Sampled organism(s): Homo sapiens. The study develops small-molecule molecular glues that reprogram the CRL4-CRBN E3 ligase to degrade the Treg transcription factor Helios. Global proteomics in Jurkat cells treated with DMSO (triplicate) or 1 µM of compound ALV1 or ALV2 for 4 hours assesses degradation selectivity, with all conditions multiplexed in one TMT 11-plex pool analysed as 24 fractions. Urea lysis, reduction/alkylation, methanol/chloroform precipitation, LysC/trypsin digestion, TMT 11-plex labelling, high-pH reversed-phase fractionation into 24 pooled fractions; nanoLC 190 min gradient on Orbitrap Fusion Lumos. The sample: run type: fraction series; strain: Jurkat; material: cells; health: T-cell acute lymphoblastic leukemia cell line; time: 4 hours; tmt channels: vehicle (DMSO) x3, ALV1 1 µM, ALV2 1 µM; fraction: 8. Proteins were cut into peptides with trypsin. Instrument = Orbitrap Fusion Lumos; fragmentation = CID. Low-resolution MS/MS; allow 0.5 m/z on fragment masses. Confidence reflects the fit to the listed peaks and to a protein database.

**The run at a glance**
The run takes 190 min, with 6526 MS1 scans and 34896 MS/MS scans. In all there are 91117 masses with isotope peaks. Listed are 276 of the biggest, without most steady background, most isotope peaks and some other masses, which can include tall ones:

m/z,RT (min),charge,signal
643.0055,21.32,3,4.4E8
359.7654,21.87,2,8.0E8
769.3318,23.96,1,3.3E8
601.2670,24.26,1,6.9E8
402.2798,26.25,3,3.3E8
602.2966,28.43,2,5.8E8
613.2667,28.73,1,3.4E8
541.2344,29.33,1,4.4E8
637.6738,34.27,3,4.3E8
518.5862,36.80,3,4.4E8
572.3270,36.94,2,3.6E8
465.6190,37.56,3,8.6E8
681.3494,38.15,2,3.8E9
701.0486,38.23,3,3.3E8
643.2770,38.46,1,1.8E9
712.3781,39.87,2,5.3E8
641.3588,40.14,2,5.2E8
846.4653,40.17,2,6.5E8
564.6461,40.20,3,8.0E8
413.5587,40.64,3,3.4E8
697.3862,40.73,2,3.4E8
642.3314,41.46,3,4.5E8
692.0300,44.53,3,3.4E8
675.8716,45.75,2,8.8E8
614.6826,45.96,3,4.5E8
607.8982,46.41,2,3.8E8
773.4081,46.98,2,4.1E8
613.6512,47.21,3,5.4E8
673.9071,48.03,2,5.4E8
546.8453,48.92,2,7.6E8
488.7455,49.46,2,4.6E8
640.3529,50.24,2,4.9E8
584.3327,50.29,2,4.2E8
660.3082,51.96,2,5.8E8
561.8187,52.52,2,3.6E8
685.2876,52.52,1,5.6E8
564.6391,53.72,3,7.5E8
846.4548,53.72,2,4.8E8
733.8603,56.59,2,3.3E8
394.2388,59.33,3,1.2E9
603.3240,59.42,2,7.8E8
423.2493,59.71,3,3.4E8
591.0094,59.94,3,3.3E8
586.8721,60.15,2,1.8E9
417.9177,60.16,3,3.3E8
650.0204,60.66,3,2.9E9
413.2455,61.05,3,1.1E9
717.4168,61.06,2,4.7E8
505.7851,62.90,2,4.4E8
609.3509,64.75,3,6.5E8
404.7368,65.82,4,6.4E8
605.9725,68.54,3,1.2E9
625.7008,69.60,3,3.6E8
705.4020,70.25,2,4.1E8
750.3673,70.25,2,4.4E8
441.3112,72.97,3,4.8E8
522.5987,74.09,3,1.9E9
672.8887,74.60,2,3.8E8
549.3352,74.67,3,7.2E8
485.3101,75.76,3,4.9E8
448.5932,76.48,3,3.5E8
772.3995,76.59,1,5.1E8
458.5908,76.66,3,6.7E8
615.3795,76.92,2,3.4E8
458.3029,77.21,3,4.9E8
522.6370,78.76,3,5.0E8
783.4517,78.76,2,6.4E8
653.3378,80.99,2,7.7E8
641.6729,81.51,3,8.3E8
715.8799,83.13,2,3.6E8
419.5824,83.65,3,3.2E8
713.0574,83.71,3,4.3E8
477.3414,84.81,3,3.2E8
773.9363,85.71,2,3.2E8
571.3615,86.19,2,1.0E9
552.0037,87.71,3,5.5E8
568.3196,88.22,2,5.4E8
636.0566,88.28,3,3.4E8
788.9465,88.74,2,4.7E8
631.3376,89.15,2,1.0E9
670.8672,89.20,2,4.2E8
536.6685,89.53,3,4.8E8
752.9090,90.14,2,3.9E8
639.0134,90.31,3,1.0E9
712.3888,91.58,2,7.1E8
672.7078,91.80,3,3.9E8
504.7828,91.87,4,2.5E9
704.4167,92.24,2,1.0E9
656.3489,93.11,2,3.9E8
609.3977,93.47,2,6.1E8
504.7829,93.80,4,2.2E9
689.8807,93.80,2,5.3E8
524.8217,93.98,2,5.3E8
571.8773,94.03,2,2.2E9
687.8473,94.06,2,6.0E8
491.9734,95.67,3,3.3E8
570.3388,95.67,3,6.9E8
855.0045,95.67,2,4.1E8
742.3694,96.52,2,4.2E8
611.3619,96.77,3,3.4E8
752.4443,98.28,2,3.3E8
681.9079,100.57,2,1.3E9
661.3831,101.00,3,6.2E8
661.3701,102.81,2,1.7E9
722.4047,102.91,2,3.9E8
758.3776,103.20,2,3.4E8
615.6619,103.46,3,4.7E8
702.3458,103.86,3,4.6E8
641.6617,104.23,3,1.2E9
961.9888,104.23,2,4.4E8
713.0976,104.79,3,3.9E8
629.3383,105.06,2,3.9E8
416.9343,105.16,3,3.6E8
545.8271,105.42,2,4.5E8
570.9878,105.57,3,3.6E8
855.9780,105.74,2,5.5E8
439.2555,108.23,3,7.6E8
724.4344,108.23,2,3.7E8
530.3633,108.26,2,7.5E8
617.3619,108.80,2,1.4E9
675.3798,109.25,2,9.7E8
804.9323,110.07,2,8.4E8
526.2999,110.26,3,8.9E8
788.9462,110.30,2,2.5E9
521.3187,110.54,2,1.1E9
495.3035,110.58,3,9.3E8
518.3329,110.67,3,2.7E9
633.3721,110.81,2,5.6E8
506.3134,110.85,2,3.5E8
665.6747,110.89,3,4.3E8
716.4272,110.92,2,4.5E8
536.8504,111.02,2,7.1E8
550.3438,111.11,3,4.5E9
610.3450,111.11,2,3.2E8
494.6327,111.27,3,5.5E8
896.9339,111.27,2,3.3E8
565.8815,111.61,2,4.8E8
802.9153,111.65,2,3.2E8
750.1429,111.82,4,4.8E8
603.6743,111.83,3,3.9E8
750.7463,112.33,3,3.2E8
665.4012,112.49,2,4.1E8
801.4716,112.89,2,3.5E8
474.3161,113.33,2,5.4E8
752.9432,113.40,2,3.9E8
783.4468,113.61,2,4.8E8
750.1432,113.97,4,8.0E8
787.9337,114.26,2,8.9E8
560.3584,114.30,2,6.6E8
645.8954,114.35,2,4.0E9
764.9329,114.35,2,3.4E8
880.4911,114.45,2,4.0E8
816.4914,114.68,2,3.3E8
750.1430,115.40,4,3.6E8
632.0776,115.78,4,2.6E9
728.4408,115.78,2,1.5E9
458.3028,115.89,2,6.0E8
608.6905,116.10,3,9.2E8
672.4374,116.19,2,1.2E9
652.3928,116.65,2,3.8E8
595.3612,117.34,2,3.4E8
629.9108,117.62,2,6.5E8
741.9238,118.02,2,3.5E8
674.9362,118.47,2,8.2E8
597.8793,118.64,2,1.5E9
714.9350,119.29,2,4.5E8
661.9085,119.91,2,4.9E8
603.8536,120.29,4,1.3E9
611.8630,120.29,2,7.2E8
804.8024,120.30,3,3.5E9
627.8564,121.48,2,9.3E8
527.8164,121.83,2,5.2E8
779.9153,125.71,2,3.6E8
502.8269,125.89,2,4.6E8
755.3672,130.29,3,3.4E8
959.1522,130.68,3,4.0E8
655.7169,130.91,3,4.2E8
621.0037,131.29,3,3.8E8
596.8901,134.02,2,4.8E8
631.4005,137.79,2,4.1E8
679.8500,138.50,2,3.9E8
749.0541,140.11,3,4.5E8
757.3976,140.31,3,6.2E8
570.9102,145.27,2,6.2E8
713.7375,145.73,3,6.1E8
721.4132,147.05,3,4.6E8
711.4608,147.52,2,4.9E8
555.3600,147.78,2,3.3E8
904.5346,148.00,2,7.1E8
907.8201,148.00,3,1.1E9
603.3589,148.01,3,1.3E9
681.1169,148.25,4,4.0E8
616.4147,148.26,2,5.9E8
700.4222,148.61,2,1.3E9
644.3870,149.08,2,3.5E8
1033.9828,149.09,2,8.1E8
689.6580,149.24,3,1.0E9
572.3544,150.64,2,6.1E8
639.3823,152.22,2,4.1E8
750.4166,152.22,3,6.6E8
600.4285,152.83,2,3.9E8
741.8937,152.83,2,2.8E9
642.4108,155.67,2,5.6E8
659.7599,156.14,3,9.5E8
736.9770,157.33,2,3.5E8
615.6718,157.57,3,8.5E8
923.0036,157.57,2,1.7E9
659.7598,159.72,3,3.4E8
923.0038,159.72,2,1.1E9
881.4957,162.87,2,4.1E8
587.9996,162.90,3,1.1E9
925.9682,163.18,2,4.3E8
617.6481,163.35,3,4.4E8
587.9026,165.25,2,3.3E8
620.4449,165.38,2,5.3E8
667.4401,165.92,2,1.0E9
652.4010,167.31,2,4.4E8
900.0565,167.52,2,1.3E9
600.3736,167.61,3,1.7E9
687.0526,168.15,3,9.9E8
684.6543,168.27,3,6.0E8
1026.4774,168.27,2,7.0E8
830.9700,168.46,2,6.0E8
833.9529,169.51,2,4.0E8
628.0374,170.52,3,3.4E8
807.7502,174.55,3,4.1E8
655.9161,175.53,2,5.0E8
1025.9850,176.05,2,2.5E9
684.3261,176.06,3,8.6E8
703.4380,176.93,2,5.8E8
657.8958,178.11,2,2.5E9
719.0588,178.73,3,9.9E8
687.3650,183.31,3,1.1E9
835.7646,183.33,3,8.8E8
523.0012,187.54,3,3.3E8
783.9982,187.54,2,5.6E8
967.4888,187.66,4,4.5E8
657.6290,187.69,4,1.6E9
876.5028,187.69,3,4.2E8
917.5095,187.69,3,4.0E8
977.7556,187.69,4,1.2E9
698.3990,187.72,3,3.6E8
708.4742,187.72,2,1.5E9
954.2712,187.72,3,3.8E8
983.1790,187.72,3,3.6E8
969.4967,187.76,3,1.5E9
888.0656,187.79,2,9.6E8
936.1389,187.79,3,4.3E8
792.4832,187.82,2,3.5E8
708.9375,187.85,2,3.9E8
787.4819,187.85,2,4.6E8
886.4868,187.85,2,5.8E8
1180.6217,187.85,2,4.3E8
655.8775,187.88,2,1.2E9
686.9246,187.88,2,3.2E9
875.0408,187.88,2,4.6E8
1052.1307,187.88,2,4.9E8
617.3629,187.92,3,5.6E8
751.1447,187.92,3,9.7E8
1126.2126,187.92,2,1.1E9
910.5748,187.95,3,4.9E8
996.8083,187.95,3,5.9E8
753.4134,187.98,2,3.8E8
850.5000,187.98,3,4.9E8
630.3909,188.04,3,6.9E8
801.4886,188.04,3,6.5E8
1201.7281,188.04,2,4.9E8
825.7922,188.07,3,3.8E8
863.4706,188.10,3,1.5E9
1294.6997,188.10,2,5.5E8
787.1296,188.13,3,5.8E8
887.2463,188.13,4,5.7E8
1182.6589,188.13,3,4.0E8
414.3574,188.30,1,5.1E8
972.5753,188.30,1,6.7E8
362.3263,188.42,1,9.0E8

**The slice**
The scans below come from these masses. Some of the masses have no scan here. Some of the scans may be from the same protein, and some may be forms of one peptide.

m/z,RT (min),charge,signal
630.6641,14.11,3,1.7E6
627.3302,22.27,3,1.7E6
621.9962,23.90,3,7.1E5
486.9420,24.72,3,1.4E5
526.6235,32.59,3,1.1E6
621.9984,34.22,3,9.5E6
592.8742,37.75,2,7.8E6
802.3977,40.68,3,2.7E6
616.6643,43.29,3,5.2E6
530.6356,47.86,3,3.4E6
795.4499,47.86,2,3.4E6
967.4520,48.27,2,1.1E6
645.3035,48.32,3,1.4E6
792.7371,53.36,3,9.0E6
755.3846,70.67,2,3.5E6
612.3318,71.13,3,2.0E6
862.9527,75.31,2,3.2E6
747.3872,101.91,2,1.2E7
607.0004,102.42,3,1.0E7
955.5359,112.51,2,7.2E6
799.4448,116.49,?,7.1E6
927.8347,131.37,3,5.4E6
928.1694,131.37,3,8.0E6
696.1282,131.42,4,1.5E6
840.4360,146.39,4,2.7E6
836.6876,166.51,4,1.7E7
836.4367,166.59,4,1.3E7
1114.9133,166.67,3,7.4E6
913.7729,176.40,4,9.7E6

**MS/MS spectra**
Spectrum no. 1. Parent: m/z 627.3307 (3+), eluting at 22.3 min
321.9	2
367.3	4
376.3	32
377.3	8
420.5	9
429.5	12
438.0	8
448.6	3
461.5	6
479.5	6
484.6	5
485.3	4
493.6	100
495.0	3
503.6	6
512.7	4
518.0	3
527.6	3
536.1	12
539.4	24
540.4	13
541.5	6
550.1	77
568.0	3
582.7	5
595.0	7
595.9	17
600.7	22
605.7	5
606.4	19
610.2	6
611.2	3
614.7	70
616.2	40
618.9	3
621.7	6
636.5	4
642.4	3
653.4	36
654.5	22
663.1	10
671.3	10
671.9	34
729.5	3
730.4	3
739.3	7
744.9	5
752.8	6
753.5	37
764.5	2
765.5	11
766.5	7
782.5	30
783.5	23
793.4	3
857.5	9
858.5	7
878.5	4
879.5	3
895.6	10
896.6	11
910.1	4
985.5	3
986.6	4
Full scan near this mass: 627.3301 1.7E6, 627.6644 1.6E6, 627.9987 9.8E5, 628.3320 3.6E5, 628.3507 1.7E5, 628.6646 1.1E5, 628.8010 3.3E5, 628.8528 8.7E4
Labelled peaks: 376.3 y1 +K(tmt), 539.4 y2 +Y, 653.4 y3 +N, 782.5 y4 +E, 895.6 y5 +L, 367.3 b1 +(tmt)-H, 642.4 b3 +M(ox)Q, 729.5 b4 +S, 857.5 b5 +Q, 429.5 b5²⁺, 985.5 b6 +Q, 493.6 b6²⁺, 550.1 b7²⁺ +L, 614.7 b8²⁺ +E, 671.3 b9²⁺ +N, 636.5 y3-NH3, 765.5 y4-NH3, 420.5 b5-H2O²⁺, 377.3 y1 isotope, 766.5 y4-NH3 isotope
Proposed peptides:
  (tmt)-HM(ox)QSQQLENYK(tmt) (99%)

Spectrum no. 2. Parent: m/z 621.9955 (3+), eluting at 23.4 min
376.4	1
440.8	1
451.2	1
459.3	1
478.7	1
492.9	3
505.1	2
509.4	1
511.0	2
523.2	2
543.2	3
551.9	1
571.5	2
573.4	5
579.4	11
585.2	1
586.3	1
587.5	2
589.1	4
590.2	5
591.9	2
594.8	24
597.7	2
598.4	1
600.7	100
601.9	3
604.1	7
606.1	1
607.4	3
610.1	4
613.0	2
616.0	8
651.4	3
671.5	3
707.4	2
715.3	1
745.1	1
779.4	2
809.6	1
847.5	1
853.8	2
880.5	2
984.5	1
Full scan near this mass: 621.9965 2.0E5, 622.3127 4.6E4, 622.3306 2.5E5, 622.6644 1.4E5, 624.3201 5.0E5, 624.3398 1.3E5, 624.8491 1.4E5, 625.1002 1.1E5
Labelled peaks: 651.4 y3 +QM(ox)K(tmt), 880.5 y5 +TQ, 492.9 b6²⁺, 543.2 b7²⁺ +T, 607.4 b8²⁺ +Q, 671.5 b9²⁺ +Q, 616.0 p-H2O³⁺
Proposed peptides:
  (tmt)-VLEM(ox)EHTQQM(ox)K(tmt) (90%)

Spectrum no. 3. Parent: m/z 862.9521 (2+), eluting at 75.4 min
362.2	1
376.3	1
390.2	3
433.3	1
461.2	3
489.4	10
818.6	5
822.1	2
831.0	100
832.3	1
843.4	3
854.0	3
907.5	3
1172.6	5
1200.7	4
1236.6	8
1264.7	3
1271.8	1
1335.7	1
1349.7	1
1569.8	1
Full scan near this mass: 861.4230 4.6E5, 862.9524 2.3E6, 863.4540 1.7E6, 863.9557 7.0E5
Labelled peaks: 376.3 y1 +K(tmt), 489.4 y2 +L, 818.6 y5 +LTD, 1264.7 y9, 1335.7 y10 +A, 390.2 b1 +(tmt)-C(cam), 461.2 b2 +A, 907.5 b6, 1236.6 b9 +LTD, 1349.7 b10 +L, 362.2 a1, 433.3 a2, 854.0 p-H2O²⁺
Proposed peptides:
  (tmt)-C(cam)APM(ox)SDLTDLK(tmt) (99%)

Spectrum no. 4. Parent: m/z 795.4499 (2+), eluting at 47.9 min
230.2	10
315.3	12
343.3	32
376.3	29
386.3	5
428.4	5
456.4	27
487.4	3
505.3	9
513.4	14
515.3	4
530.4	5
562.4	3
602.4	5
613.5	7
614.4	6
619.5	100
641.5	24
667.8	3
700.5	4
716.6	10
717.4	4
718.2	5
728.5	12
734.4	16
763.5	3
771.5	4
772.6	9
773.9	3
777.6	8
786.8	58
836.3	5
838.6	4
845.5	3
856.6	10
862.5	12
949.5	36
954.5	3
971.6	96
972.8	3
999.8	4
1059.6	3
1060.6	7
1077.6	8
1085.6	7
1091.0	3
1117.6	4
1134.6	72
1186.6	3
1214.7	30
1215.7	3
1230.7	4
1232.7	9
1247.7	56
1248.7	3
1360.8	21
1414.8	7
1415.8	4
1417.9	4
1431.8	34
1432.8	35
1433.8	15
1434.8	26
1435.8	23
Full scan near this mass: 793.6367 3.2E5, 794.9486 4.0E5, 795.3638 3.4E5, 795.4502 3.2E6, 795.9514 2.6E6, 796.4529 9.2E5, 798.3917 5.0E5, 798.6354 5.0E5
Labelled peaks: 376.3 y1 +K(tmt), 505.3 y2 +E, 619.5 y3 +N, 734.4 y4 +D, 862.5 y5 +Q, 949.5 y6 +S, 1077.6 y7 +Q, 1134.6 y8 +G, 1247.7 y9 +L, 343.3 b1 +(tmt)-L, 456.4 b2 +L, 513.4 b3 +G, 641.5 b4 +Q, 728.5 b5 +S, 856.6 b6 +Q, 971.6 b7 +D, 1085.6 b8 +N, 1214.7 b9 +E, 487.4 y2-H2O, 602.4 y3-NH3, 845.5 y5-NH3, 1059.6 y7-H2O, 1060.6 y7-NH3, 530.4 y7-H2O²⁺, 1117.6 y8-NH3, 1230.7 y9-NH3, 838.6 b6-H2O, 954.5 b7-NH3, 315.3 a1, 428.4 a2, 613.5 a4, 700.5 a5, 1186.6 a9, 786.8 p-H2O²⁺, 972.8 b7 isotope, 1215.7 b9 isotope, 1248.7 y9 isotope
Proposed peptides:
  (tmt)-LLGQSQDNEK(tmt) (99%)

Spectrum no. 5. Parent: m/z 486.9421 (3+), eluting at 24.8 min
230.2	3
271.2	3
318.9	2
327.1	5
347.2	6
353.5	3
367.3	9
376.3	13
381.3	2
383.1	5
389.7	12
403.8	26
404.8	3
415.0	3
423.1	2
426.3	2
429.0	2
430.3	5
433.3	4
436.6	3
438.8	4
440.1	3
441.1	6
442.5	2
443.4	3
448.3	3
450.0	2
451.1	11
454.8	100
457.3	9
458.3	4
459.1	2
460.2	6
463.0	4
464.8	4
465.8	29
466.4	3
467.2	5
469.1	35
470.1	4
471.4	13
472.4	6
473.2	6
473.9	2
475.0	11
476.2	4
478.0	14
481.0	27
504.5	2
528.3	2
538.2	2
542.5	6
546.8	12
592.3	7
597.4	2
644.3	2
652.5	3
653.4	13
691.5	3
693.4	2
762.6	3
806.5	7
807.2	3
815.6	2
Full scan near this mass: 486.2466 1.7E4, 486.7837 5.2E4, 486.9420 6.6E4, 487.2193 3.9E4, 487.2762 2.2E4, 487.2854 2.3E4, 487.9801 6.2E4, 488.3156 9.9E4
Labelled peaks: 376.3 y1 +K(tmt), 653.4 y3 +YN, 546.8 y8²⁺, 367.3 b1 +(tmt)-H, 693.4 b5, 806.5 b6 +L, 403.8 b6²⁺, 481.0 p-H2O³⁺
Proposed peptides:
  (tmt)-HPDGGLYNK(tmt) (99%)

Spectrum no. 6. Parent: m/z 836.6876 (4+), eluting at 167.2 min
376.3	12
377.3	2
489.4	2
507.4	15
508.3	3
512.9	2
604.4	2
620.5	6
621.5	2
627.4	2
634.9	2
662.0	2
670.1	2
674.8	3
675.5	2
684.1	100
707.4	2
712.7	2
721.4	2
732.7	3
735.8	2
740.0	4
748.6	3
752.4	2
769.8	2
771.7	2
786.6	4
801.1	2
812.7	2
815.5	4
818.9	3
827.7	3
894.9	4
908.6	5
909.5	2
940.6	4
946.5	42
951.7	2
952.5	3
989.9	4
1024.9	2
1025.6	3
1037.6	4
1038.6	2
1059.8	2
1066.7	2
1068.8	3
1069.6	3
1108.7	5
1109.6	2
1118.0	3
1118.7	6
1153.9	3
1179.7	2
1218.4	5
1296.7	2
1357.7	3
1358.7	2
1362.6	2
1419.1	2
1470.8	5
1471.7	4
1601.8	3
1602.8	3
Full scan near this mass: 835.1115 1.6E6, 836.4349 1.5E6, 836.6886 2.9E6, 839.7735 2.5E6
Labelled peaks: 376.3 y1 +K(tmt), 507.4 y2 +M, 620.5 y3 +L, 748.6 y4 +Q, 908.6 y5 +C(cam), 1037.6 y6 +E, 1108.7 y7 +A, 721.4 y10²⁺ +FSV, 940.6 y14²⁺, 684.1 b10²⁺, 951.7 b15²⁺, 1068.8 b17²⁺ +FS, 1153.9 b19²⁺ +VA, 1218.4 b20²⁺ +E, 946.5 b23³⁺ +C(cam)QL, 377.3 y1 isotope, 508.3 y2 isotope, 621.5 y3 isotope, 1038.6 y6 isotope, 1109.6 y7 isotope
Proposed peptides:
  (tmt)-ERPEAPDQTLPPLNNFSVAEC(cam)QLMK(tmt) picked at isotope +1 (90%)
  (tmt)-ERPEAPDQTLPPLN(deam)NFSVAEC(cam)QLMK(tmt) (5%)
Deamidation and a 13C precursor both add about 1 Da.

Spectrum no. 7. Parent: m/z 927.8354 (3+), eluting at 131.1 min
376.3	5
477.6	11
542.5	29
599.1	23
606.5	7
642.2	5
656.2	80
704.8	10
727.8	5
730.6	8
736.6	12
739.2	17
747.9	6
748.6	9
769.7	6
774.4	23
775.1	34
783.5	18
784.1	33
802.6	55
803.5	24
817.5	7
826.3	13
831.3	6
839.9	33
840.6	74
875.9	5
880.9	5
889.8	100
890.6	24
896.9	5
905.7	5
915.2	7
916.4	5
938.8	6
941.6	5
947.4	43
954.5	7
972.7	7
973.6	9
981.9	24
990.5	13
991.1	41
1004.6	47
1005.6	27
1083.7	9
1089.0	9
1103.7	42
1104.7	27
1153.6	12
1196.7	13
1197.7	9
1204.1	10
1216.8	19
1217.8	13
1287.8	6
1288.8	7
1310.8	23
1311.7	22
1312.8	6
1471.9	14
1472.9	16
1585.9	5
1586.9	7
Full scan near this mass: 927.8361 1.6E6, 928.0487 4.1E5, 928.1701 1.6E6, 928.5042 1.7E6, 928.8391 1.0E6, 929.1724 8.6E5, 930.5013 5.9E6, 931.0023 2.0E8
Labelled peaks: 376.3 y1 +K(tmt), 606.5 y3 +ET, 802.6 y5 +PV, 1004.6 y7 +DS, 1103.7 y8 +V, 1216.8 y9 +I, 1287.8 y10 +A, 1471.9 y12 +PS, 736.6 y12²⁺, 1585.9 y13 +N, 730.6 b4, 817.5 b5 +S, 954.5 b6 +H, 542.5 b7²⁺ +E, 1196.7 b8 +I, 599.1 b8²⁺, 1310.8 b9 +N, 704.8 b10²⁺ +P, 747.9 b11²⁺ +S, 783.5 b12²⁺ +A, 839.9 b13²⁺ +I, 889.8 b14²⁺ +V, 947.4 b15²⁺ +D, 990.5 b16²⁺ +S, 1089.0 b18²⁺ +PV, 905.7 y15-H2O²⁺, 739.2 b11-H2O²⁺, 774.4 b12-H2O²⁺, 477.6 y2 or b6²⁺, 656.2 b9²⁺ or y16³⁺, 803.5 y5 isotope, 1005.6 y7 isotope, 1104.7 y8 isotope, 1197.7 b8 isotope, 1217.8 y9 isotope, 1311.7 b9 isotope
Proposed peptides:
  (tmt)-VQC(cam)ISHEINPSAIVDSPVETK(tmt) (99%)

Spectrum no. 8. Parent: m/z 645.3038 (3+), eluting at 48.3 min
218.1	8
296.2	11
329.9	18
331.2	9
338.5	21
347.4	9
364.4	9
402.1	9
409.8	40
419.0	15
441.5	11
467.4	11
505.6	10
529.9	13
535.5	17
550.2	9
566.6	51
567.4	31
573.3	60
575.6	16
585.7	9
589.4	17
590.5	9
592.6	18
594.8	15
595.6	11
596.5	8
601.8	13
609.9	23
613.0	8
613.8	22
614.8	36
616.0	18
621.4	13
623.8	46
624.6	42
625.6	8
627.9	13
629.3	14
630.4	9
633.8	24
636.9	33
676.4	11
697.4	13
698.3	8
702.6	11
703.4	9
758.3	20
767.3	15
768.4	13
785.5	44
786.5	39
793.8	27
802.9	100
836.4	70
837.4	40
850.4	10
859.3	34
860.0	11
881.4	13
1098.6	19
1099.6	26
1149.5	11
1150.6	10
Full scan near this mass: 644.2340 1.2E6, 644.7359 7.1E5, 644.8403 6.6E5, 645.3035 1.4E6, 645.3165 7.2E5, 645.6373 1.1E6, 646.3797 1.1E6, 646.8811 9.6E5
Labelled peaks: 218.1 y2 +QA, 331.2 y3 +L, 402.1 y4 +A, 785.5 y8, 1098.6 y11 +PSE, 589.4 b3 +(tmt)-AC(cam)Q, 676.4 b4 +S, 836.4 b5 +C(cam), 1149.5 b8 +PSE, 575.6 b8²⁺, 623.8 b9²⁺ +P, 859.3 b14²⁺, 566.6 b8-H2O²⁺, 614.8 b9-H2O²⁺, 590.5 b3 isotope, 837.4 b5 isotope
Proposed peptides:
  (tmt)-AC(cam)QSC(cam)PSEPNTAALQA (90%)

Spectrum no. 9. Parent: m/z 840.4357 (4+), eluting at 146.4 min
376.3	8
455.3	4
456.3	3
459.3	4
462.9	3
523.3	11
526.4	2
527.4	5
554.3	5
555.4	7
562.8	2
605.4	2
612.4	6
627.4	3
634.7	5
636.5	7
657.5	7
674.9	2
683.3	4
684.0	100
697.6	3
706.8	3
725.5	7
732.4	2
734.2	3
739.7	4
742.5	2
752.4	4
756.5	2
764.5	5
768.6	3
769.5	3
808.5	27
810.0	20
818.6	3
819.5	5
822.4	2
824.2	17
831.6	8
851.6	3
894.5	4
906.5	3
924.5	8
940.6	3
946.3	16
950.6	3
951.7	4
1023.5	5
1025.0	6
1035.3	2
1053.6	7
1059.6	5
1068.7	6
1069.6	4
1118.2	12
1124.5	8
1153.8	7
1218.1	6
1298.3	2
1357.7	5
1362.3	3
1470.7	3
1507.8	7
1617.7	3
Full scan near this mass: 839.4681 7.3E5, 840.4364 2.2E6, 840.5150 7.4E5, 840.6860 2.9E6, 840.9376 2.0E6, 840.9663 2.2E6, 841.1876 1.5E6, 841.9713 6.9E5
Labelled peaks: 376.3 y1 +K(tmt), 523.3 y2 +M(ox), 636.5 y3 +L, 764.5 y4 +Q, 924.5 y5 +C(cam), 462.9 y5²⁺, 527.4 y6²⁺ +E, 612.4 b3 +(tmt)-ERP, 455.3 b6²⁺ +EAP, 627.4 b9²⁺ +DQT, 684.0 b10²⁺ +L, 894.5 b14²⁺, 951.7 b15²⁺ +N, 1068.7 b17²⁺ +FS, 1118.2 b18²⁺ +V, 1153.8 b19²⁺ +A, 1218.1 b20²⁺ +E, 1298.3 b21²⁺ +C(cam), 1362.3 b22²⁺ +Q, 906.5 y5-H2O
Proposed peptides:
  (tmt)-ERPEAPDQTLPPLNNFSVAEC(cam)QLM(ox)K(tmt) (99%)

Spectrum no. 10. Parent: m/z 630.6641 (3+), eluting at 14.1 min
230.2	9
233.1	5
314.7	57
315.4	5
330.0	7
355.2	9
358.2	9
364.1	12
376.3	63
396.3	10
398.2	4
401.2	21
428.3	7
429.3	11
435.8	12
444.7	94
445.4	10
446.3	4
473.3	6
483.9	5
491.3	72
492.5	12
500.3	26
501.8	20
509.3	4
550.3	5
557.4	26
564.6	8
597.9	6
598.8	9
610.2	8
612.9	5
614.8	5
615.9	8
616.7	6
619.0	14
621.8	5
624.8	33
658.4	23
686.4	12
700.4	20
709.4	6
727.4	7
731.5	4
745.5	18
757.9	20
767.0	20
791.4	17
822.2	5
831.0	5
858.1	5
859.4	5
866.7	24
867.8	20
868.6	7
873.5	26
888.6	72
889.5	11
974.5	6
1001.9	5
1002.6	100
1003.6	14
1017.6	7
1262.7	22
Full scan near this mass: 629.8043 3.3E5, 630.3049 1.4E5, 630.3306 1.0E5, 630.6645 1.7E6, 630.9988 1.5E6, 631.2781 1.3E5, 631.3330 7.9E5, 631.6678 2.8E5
Labelled peaks: 376.3 y1 +K(tmt), 491.3 y2 +D, 314.7 y3²⁺ +H, 791.4 y4 +Y, 396.3 y4²⁺, 888.6 y5 +P, 444.7 y5²⁺, 1017.6 y6 +E, 509.3 y6²⁺, 731.5 y10²⁺, 767.0 y11²⁺ +A, 358.2 b1 +(tmt)-Q, 429.3 b2 +A, 557.4 b3 +Q, 658.4 b4 +T, 745.5 b5 +S, 873.5 b6 +Q, 1002.6 b7 +E, 501.8 b7²⁺, 550.3 b8²⁺ +P, 1262.7 b9 +Y, 700.4 b10²⁺ +H, 473.3 y2-H2O, 500.3 y6-H2O²⁺, 727.4 b5-H2O, 428.3 b6-H2O²⁺, 757.9 b11²⁺ or y11-H2O²⁺, 624.8 p-H2O³⁺, 889.5 y5 isotope, 1003.6 b7 isotope
Proposed peptides:
  (tmt)-QAQTSQEPYHDK(tmt) (99%)

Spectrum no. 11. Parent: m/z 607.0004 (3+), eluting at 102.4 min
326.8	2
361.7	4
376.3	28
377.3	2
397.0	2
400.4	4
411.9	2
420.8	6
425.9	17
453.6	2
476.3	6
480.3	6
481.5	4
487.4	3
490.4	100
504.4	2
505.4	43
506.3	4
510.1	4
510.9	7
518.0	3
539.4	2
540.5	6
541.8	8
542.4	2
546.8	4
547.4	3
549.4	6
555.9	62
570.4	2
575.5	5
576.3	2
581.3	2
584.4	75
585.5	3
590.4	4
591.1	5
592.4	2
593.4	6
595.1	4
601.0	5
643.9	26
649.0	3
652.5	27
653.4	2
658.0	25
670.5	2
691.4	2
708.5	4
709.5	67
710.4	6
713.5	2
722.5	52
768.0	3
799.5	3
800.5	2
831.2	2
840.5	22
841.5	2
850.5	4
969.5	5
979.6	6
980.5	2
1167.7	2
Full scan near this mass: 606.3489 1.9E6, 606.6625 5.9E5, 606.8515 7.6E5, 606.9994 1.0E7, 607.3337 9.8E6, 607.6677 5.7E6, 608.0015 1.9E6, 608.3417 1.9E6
Labelled peaks: 376.3 y1 +K(tmt), 505.4 y2 +E, 652.5 y3 +F, 709.5 y4 +G, 840.5 y5 +M, 420.8 y5²⁺, 969.5 y6 +E, 549.4 y7²⁺ +Q, 480.3 b2 +(tmt)-LH, 593.4 b3 +L, 850.5 b5 +EQ, 425.9 b5²⁺, 979.6 b6 +E, 490.4 b6²⁺, 555.9 b7²⁺ +M, 1167.7 b8 +G, 584.4 b8²⁺, 658.0 b9²⁺ +F, 487.4 y2-H2O, 691.4 y4-H2O, 722.5 b4 or b10²⁺, 377.3 y1 isotope, 506.3 y2 isotope, 653.4 y3 isotope, 710.4 y4 isotope, 841.5 y5 isotope, 980.5 b6 isotope
Proposed peptides:
  (tmt)-LHLEQEMGFEK(tmt) (99%)

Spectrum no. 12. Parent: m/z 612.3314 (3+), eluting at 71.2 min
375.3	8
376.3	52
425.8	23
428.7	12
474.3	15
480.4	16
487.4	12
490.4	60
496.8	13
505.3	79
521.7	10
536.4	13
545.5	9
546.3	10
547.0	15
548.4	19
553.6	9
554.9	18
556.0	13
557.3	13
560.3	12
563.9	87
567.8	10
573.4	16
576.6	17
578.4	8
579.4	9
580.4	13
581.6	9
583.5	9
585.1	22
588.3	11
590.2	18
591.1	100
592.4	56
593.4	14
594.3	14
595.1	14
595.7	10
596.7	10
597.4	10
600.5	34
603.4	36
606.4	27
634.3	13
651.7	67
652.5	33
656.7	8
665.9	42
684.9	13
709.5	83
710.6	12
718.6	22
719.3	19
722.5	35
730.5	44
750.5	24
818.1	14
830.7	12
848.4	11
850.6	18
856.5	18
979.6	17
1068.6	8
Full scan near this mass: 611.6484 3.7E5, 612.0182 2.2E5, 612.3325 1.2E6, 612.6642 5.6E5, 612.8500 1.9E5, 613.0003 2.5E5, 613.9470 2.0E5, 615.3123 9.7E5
Compared with scan 11, this peptide measures about 15.99 Da heavier. Recurring here: scan 11's b5, b5²⁺, b6, b6²⁺, y1, y2, y3 and y4. Shifted by that mass, divided by the ion's charge: scan 11's b7²⁺ to 563.9, b8²⁺ to 592.4, b9²⁺ to 665.9, y5 to 856.5, y5²⁺ to 428.7.
Labelled peaks: 376.3 y1 +K(tmt), 505.3 y2 +E, 652.5 y3 +F, 709.5 y4 +G, 856.5 y5 +M(ox), 428.7 y5²⁺, 557.3 y7²⁺ +QE, 480.4 b2 +(tmt)-LH, 722.5 b4 +LE, 850.6 b5 +Q, 425.8 b5²⁺, 979.6 b6 +E, 490.4 b6²⁺, 563.9 b7²⁺ +M(ox), 592.4 b8²⁺ +G, 665.9 b9²⁺ +F, 730.5 b10²⁺ +E, 583.5 b8-H2O²⁺, 606.4 p-H2O³⁺, 710.6 y4 isotope
Proposed peptides:
  (tmt)-LHLEQEM(ox)GFEK(tmt) (99%)

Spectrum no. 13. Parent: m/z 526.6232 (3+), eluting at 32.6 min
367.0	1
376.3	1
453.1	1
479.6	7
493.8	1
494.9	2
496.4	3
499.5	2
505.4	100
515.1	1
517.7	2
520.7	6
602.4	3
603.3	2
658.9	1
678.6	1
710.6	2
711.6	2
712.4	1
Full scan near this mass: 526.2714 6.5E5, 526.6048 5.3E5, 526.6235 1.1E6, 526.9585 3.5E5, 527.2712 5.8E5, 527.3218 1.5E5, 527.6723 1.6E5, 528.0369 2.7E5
Labelled peaks: 602.4 b8²⁺, 520.7 p-H2O³⁺
Proposed peptides:
  (tmt)-MELERSIDISR (90%)

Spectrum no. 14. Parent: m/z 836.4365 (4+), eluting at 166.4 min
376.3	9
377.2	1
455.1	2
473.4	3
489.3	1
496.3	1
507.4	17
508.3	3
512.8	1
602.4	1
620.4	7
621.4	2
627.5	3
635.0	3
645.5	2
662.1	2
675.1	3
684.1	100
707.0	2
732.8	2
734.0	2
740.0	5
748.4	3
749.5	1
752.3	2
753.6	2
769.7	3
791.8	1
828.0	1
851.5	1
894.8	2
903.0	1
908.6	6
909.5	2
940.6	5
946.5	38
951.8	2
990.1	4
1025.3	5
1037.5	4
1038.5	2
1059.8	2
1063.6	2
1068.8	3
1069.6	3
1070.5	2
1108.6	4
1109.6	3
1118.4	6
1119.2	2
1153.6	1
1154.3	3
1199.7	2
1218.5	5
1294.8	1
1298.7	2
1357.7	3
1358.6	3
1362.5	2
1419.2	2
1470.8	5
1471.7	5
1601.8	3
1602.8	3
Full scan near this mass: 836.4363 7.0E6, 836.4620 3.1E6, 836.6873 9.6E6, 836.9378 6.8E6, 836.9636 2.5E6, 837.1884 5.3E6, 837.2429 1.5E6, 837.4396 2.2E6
Compared with scan 9, the neutral mass is about 16.00 Da lighter. The peaks in common include scan 9's b9²⁺, b10²⁺, b17²⁺, b18²⁺ and y1. Moved by the same mass: scan 9's y2 to 507.4, y3 to 620.4, y4 to 748.4, y5 to 908.6.
Labelled peaks: 376.3 y1 +K(tmt), 507.4 y2 +M, 620.4 y3 +L, 748.4 y4 +Q, 908.6 y5 +C(cam), 1037.5 y6 +E, 1108.6 y7 +A, 940.6 y14²⁺, 909.5 b6, 627.5 b9²⁺ +DQT, 684.1 b10²⁺ +L, 1025.3 b16²⁺, 1068.8 b17²⁺ +S, 1118.4 b18²⁺ +V, 1419.2 b23²⁺, 377.2 y1 isotope, 508.3 y2 isotope, 621.4 y3 isotope, 749.5 y4 isotope, 1038.5 y6 isotope, 1109.6 y7 isotope
Proposed peptides:
  (tmt)-ERPEAPDQTLPPLNNFSVAEC(cam)QLMK(tmt) (99%)

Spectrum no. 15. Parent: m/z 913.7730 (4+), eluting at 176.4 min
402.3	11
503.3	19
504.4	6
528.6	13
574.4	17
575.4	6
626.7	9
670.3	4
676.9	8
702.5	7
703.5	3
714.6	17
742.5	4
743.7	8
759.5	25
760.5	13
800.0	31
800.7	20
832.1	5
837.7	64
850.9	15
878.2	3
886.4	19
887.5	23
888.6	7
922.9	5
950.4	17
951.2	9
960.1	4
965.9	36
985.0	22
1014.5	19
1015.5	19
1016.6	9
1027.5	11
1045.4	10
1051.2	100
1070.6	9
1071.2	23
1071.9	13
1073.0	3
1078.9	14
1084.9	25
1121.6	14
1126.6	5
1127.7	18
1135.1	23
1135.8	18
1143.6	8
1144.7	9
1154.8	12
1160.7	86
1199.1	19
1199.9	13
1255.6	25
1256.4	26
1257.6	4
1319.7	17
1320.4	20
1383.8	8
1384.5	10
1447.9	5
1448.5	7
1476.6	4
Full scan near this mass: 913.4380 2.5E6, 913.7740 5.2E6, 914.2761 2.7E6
Labelled peaks: 402.3 y3 +QVR, 503.3 y4 +T, 574.4 y5 +A, 702.5 y6 +Q, 759.5 y7 +G, 887.5 y8 +Q, 1015.5 y9 +Q, 1143.6 y10 +Q, 1027.5 y18²⁺, 528.6 b6²⁺, 626.7 b8²⁺ +PV, 743.7 b10²⁺ +SF, 800.0 b11²⁺ +L, 950.4 b14²⁺ +TAQ, 1014.5 b15²⁺ +Q, 1070.6 b16²⁺ +L, 1135.1 b17²⁺ +Q, 1199.1 b18²⁺ +Q, 1255.6 b19²⁺ +L, 1319.7 b20²⁺ +Q, 1383.8 b21²⁺ +Q, 1126.6 y10-NH3, 504.4 y4 isotope, 575.4 y5 isotope, 703.5 y6 isotope, 760.5 y7 isotope, 888.6 y8 isotope, 1016.6 y9 isotope
Proposed peptides:
  (tmt)-LIAGNK(tmt)PVSFLTAQQLQQLQQQGQATQVR (99%)

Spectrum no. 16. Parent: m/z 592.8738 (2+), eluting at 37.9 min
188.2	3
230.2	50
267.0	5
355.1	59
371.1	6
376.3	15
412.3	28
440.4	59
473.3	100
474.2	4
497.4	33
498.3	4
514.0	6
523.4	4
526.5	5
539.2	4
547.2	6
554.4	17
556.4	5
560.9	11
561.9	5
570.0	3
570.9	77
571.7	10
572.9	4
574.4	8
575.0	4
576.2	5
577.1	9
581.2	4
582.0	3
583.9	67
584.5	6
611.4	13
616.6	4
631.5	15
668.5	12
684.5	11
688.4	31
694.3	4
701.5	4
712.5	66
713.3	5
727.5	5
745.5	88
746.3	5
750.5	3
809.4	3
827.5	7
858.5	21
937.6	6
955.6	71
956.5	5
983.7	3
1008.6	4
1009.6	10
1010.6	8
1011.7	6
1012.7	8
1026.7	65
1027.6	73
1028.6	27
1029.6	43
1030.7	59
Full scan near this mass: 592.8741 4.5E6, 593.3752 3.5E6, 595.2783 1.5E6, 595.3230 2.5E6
Labelled peaks: 376.3 y1 +K(tmt), 473.3 y2 +P, 574.4 y3 +T, 631.5 y4 +G, 688.4 y5 +G, 745.5 y6 +G, 858.5 y7 +L, 440.4 b2 +(tmt)-PL, 497.4 b3 +G, 554.4 b4 +G, 611.4 b5 +G, 712.5 b6 +T, 809.4 b7 +P, 556.4 y3-H2O, 727.5 y6-H2O, 694.3 b6-H2O, 412.3 a2, 684.5 a6, 583.9 p-H2O²⁺, 474.2 y2 isotope, 498.3 b3 isotope, 713.3 b6 isotope, 746.3 y6 isotope
Proposed peptides:
  (tmt)-PLGGGTPK(tmt) (99%)

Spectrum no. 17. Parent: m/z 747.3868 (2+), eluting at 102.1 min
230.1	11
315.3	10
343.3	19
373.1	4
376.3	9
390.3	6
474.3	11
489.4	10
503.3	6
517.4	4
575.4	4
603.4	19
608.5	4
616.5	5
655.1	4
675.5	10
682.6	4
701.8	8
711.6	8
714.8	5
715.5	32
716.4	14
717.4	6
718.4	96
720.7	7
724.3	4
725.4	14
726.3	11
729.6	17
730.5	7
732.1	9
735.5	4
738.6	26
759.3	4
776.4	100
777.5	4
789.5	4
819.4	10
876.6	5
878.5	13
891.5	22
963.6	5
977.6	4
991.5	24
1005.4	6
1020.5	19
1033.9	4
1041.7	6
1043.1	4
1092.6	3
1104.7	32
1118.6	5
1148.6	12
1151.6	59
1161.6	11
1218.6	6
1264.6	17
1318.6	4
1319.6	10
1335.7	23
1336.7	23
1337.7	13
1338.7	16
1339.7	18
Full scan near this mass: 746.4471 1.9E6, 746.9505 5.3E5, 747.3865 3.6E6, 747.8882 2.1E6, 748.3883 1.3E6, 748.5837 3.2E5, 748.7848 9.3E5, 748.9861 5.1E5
Labelled peaks: 390.3 y4, 503.3 y5 +L, 616.5 y6 +L, 776.4 y7 +C(cam), 891.5 y8 +D, 1020.5 y9 +E, 1151.6 y10 +M, 343.3 b1 +(tmt)-I, 474.3 b2 +M, 603.4 b3 +E, 718.4 b4 +D, 878.5 b5 +C(cam), 991.5 b6 +L, 1104.7 b7 +L, 1161.6 b8 +G, 1218.6 b9 +G, 1319.6 b10 +T, 373.1 y4-NH3, 759.3 y7-NH3, 575.4 a3, 963.6 a6, 315.3 a1 or y3-H2O, 738.6 p-H2O²⁺, 777.5 y7 isotope
Proposed peptides:
  (tmt)-IMEDC(cam)LLGGTR (99%)

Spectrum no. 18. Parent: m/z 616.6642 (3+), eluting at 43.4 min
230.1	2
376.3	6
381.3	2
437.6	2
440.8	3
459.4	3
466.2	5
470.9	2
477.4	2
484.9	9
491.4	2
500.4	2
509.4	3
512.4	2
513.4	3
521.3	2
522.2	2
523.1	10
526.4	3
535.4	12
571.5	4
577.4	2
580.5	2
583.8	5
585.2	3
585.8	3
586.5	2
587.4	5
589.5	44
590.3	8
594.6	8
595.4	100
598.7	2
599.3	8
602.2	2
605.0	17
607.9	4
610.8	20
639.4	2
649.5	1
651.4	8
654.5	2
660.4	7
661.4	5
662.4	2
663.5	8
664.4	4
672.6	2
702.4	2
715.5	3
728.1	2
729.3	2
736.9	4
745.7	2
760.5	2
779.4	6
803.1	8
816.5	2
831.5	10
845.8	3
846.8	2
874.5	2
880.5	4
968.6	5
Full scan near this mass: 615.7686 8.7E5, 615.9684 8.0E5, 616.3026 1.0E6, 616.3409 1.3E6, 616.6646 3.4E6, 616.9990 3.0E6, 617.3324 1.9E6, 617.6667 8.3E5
Compared with scan 2, this peptide measures about 15.99 Da lighter. Recurring here: that scan's y3 and y5. Shifted by that mass, divided by the ion's charge: scan 2's b6²⁺ to 484.9, b7²⁺ to 535.4, b8²⁺ to 599.3, b9²⁺ to 663.5.
Labelled peaks: 376.3 y1 +K(tmt), 651.4 y3 +QM(ox), 779.4 y4 +Q, 880.5 y5 +T, 440.8 y5²⁺, 509.4 y6²⁺ +H, 760.5 y10²⁺, 571.5 b3 +(tmt)-VLE, 831.5 b5 +ME, 968.6 b6 +H, 484.9 b6²⁺, 535.4 b7²⁺ +T, 599.3 b8²⁺ +Q, 663.5 b9²⁺ +Q, 736.9 b10²⁺ +M(ox), 610.8 p-H2O³⁺
Proposed peptides:
  (tmt)-VLEMEHTQQM(ox)K(tmt) (99%)

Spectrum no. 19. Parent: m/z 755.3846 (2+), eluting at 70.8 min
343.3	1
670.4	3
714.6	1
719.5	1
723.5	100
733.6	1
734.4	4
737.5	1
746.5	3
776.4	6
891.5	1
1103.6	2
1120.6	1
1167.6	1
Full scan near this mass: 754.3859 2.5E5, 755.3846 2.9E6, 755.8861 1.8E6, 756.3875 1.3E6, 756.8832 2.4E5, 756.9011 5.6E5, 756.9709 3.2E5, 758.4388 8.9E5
Against scan 17, the neutral mass is about 16.00 Da heavier. Recurring here: scan 17's b1, y7 and y8. Shifted by that mass: that scan's b4 to 734.4, b7 to 1120.6, y10 to 1167.6.
Labelled peaks: 776.4 y7, 891.5 y8 +D, 1167.6 y10 +M(ox)E, 343.3 b1 +(tmt)-I, 734.4 b4 +M(ox)ED, 1120.6 b7 +C(cam)LL, 746.5 p-H2O²⁺
Proposed peptides:
  (tmt)-IM(ox)EDC(cam)LLGGTR (90%)

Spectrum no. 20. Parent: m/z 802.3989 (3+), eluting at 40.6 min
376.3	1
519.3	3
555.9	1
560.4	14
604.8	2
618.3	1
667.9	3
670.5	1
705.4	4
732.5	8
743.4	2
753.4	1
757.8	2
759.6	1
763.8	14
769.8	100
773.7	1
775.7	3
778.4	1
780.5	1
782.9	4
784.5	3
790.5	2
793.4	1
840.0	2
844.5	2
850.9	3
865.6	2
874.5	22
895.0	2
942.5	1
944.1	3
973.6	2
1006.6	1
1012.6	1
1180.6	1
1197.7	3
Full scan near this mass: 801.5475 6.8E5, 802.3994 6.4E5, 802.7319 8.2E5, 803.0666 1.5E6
Labelled peaks: 560.4 y3 +PSK(tmt), 850.9 y14²⁺, 944.1 y16²⁺ +VS, 519.3 b3 +(tmt)-SSD, 618.3 b4 +V, 705.4 b5 +S, 1012.6 b8 +PPL, 1197.7 b10 +GQ, 667.9 b11²⁺ +H, 732.5 b12²⁺ +E, 782.9 b13²⁺ +T, 840.0 b15²⁺ +GG, 743.4 y6-H3PO4, 844.5 y7-H3PO4, 973.6 y8-H3PO4, 874.5 b16-H3PO4²⁺, 769.8 p-H3PO4³⁺
Proposed peptides:
  (tmt)-SSDVSPPLGQHETGGS(ph)PSK(tmt) (98%)

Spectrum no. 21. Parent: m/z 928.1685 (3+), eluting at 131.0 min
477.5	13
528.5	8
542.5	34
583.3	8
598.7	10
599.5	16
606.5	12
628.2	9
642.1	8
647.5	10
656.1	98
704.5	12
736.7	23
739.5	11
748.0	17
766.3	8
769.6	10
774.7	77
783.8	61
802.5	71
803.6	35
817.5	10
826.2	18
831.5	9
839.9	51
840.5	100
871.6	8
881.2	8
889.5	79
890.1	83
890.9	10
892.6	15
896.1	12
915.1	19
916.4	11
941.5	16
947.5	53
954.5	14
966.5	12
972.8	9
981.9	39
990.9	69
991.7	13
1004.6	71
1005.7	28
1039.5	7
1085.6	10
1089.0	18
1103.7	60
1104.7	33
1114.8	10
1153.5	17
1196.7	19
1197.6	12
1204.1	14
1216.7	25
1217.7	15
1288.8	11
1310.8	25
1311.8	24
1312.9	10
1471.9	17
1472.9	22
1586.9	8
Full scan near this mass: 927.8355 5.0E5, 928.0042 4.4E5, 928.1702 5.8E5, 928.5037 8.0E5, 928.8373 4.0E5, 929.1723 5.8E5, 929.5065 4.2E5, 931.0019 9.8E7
Relative to scan 7, this peptide measures about 1.00 Da heavier. Recurring here: that scan's b18²⁺, y3, y5, y7, y8, y9, y12 and y12²⁺.
Labelled peaks: 477.5 y2 +TK(tmt), 606.5 y3 +E, 802.5 y5 +PV, 889.5 y6 +S, 1004.6 y7 +D, 1103.7 y8 +V, 1216.7 y9 +I, 1471.9 y12 +PSA, 736.7 y12²⁺, 1586.9 y13 +N(deam), 915.1 y15²⁺ +EI, 656.1 y16³⁺ +H, 817.5 b5, 954.5 b6 +H, 542.5 b7²⁺ +E, 1196.7 b8 +I, 783.8 b12²⁺, 840.5 b13²⁺ +I, 890.1 b14²⁺ +V, 947.5 b15²⁺ +D, 990.9 b16²⁺ +S, 1039.5 b17²⁺ +P, 1089.0 b18²⁺ +V, 1153.5 b19²⁺ +E, 1204.1 b20²⁺ +T, 871.6 y6-H2O, 1085.6 y8-H2O, 739.5 b11-H2O²⁺, 831.5 b13-H2O²⁺, 881.2 b14-H2O²⁺, 803.6 y5 isotope, 1005.7 y7 isotope, 1104.7 y8 isotope, 1197.6 b8 isotope, 1217.7 y9 isotope
Proposed peptides:
  (tmt)-VQC(cam)ISHEIN(deam)PSAIVDSPVETK(tmt) (80%)
  (tmt)-VQC(cam)ISHEINPSAIVDSPVETK(tmt) picked at isotope +1 (10%)
Deamidation and a 13C precursor both add about 1 Da.

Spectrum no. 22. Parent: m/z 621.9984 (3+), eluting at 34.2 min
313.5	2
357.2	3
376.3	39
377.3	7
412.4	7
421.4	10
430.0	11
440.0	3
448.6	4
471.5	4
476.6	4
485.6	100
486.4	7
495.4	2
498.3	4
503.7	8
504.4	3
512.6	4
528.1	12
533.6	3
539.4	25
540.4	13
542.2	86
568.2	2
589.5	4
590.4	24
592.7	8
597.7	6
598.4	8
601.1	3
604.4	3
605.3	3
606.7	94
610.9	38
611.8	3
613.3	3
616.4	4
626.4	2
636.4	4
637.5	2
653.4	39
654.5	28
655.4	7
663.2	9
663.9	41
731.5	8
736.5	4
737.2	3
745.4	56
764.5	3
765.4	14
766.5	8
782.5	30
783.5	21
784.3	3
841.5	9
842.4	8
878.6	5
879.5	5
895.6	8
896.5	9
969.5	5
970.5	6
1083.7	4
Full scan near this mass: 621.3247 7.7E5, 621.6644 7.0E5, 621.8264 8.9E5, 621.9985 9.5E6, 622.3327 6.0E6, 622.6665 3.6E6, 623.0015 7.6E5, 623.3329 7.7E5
Relative to scan 1, this peptide measures about 16.00 Da lighter. Shared peaks include scan 1's y1, y2, y3, y4 and y5. Shifted by that mass, divided by the ion's charge: scan 1's b3 to 626.4, b5 to 841.5, b5²⁺ to 421.4, b6 to 969.5, b6²⁺ to 485.6.
Labelled peaks: 376.3 y1 +K(tmt), 539.4 y2 +Y, 653.4 y3 +N, 782.5 y4 +E, 895.6 y5 +L, 512.6 y6²⁺ +Q, 498.3 b2 +(tmt)-HM, 626.4 b3 +Q, 841.5 b5 +SQ, 421.4 b5²⁺, 969.5 b6 +Q, 485.6 b6²⁺, 542.2 b7²⁺ +L, 606.7 b8²⁺ +E, 663.2 b9²⁺ +N, 636.4 y3-NH3, 764.5 y4-H2O, 765.4 y4-NH3, 878.6 y5-NH3, 610.9 y8-H2O²⁺, 598.4 a3, 377.3 y1 isotope, 766.5 y4-NH3 isotope
Proposed peptides:
  (tmt)-HMQSQQLENYK(tmt) (99%)

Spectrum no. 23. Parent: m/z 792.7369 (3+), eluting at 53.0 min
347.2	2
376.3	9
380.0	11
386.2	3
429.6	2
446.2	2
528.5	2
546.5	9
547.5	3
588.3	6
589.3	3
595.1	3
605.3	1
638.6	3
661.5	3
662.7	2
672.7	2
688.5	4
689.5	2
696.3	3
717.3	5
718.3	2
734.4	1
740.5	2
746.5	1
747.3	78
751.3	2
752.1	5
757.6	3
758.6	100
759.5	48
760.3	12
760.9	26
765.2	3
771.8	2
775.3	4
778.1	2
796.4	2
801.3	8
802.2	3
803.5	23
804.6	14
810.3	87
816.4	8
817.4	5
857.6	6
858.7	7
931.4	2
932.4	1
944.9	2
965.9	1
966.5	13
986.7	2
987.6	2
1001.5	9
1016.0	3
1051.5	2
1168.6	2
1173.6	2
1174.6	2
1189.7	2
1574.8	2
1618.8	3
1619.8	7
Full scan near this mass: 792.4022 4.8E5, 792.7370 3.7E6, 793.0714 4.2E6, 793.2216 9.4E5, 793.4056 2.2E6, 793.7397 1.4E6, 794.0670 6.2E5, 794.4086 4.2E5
Labelled peaks: 376.3 y1 +K(tmt), 546.5 y3 +GI, 661.5 y4 +D, 758.6 y5 +P, 380.0 y5²⁺, 857.6 y6 +V, 986.7 y7 +E, 347.2 b3 +DC(cam)A, 446.2 b4 +V, 803.5 b5 +K(tmt), 1618.8 b12, 810.3 b12²⁺, 858.7 b13²⁺ +P, 528.5 y3-H2O, 801.3 b12-H2O²⁺ or b12-NH3²⁺, 547.5 y3 isotope, 759.5 y5 isotope, 804.6 b5 isotope
Proposed peptides:
  DC(cam)AVK(tmt)PC(cam)QSDEVPDGIK(tmt) (99%)

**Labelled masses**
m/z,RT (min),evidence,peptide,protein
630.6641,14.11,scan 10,(tmt)-QAQTSQEPYHDK(tmt),LEF1
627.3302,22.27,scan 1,(tmt)-HM(ox)QSQQLENYK(tmt),DTNBP1
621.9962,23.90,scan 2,(tmt)-VLEM(ox)EHTQQM(ox)K(tmt),DTNBP1
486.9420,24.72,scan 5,(tmt)-HPDGGLYNK(tmt),LEF1
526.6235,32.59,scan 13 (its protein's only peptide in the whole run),(tmt)-MELERSIDISR,FAM184A (rests on one peptide)
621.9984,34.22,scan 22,(tmt)-HMQSQQLENYK(tmt),DTNBP1
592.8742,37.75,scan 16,(tmt)-PLGGGTPK(tmt),PDS5B
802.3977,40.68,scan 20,(tmt)-SSDVSPPLGQHETGGS(ph)PSK(tmt),NEK1
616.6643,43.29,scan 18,(tmt)-VLEMEHTQQM(ox)K(tmt),DTNBP1
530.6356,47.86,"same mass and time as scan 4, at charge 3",(tmt)-LLGQSQDNEK(tmt),NFRKB
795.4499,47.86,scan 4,(tmt)-LLGQSQDNEK(tmt),NFRKB
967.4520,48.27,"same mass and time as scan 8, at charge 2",(tmt)-AC(cam)QSC(cam)PSEPNTAALQA,IPO4
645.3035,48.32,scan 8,(tmt)-AC(cam)QSC(cam)PSEPNTAALQA,IPO4
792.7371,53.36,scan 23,DC(cam)AVK(tmt)PC(cam)QSDEVPDGIK(tmt),ERO1A
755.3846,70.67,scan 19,(tmt)-IM(ox)EDC(cam)LLGGTR,NFRKB
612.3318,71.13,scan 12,(tmt)-LHLEQEM(ox)GFEK(tmt),NEK1
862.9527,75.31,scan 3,(tmt)-C(cam)APM(ox)SDLTDLK(tmt),MKI67
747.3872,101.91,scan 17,(tmt)-IMEDC(cam)LLGGTR,NFRKB
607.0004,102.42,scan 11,(tmt)-LHLEQEMGFEK(tmt),NEK1
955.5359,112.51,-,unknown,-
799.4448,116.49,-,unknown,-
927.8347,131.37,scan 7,(tmt)-VQC(cam)ISHEINPSAIVDSPVETK(tmt),NEK1
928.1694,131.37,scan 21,(tmt)-VQC(cam)ISHEIN(deam)PSAIVDSPVETK(tmt) (uncertain),NEK1
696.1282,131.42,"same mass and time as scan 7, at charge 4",(tmt)-VQC(cam)ISHEINPSAIVDSPVETK(tmt),NEK1
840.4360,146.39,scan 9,(tmt)-ERPEAPDQTLPPLNNFSVAEC(cam)QLM(ox)K(tmt),AKT2
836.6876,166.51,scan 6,(tmt)-ERPEAPDQTLPPLNNFSVAEC(cam)QLMK(tmt) picked at isotope +1,AKT2
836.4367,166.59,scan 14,(tmt)-ERPEAPDQTLPPLNNFSVAEC(cam)QLMK(tmt),AKT2
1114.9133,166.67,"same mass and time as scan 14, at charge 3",(tmt)-ERPEAPDQTLPPLNNFSVAEC(cam)QLMK(tmt),AKT2
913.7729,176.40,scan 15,(tmt)-LIAGNK(tmt)PVSFLTAQQLQQLQQQGQATQVR,NFRKB

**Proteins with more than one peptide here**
- Scans 1, 2, 18 and 22: 2 peptides of Dysbindin (DTNBP1, Q96EV8). These scans cover residues 149-159 and 181-191 of its 351 residues.
- Scans 4, 15, 17 and 19: 3 peptides of Nuclear factor related to kappa-B-binding protein (NFRKB, Q6P4R8). These scans cover residues 25-35, 460-469 and 1232-1260 of its 1299 residues.
- Scans 5 and 10: 2 peptides of Lymphoid enhancer-binding factor 1 (LEF1, Q9UJU2). These scans cover residues 75-86 and 96-104 of its 399 residues.
- Scans 7, 11, 12, 20 and 21: 3 peptides of Serine/threonine-protein kinase Nek1 (NEK1, Q96PY6). These scans cover residues 649-667, 853-873 and 1191-1201 of its 1258 residues.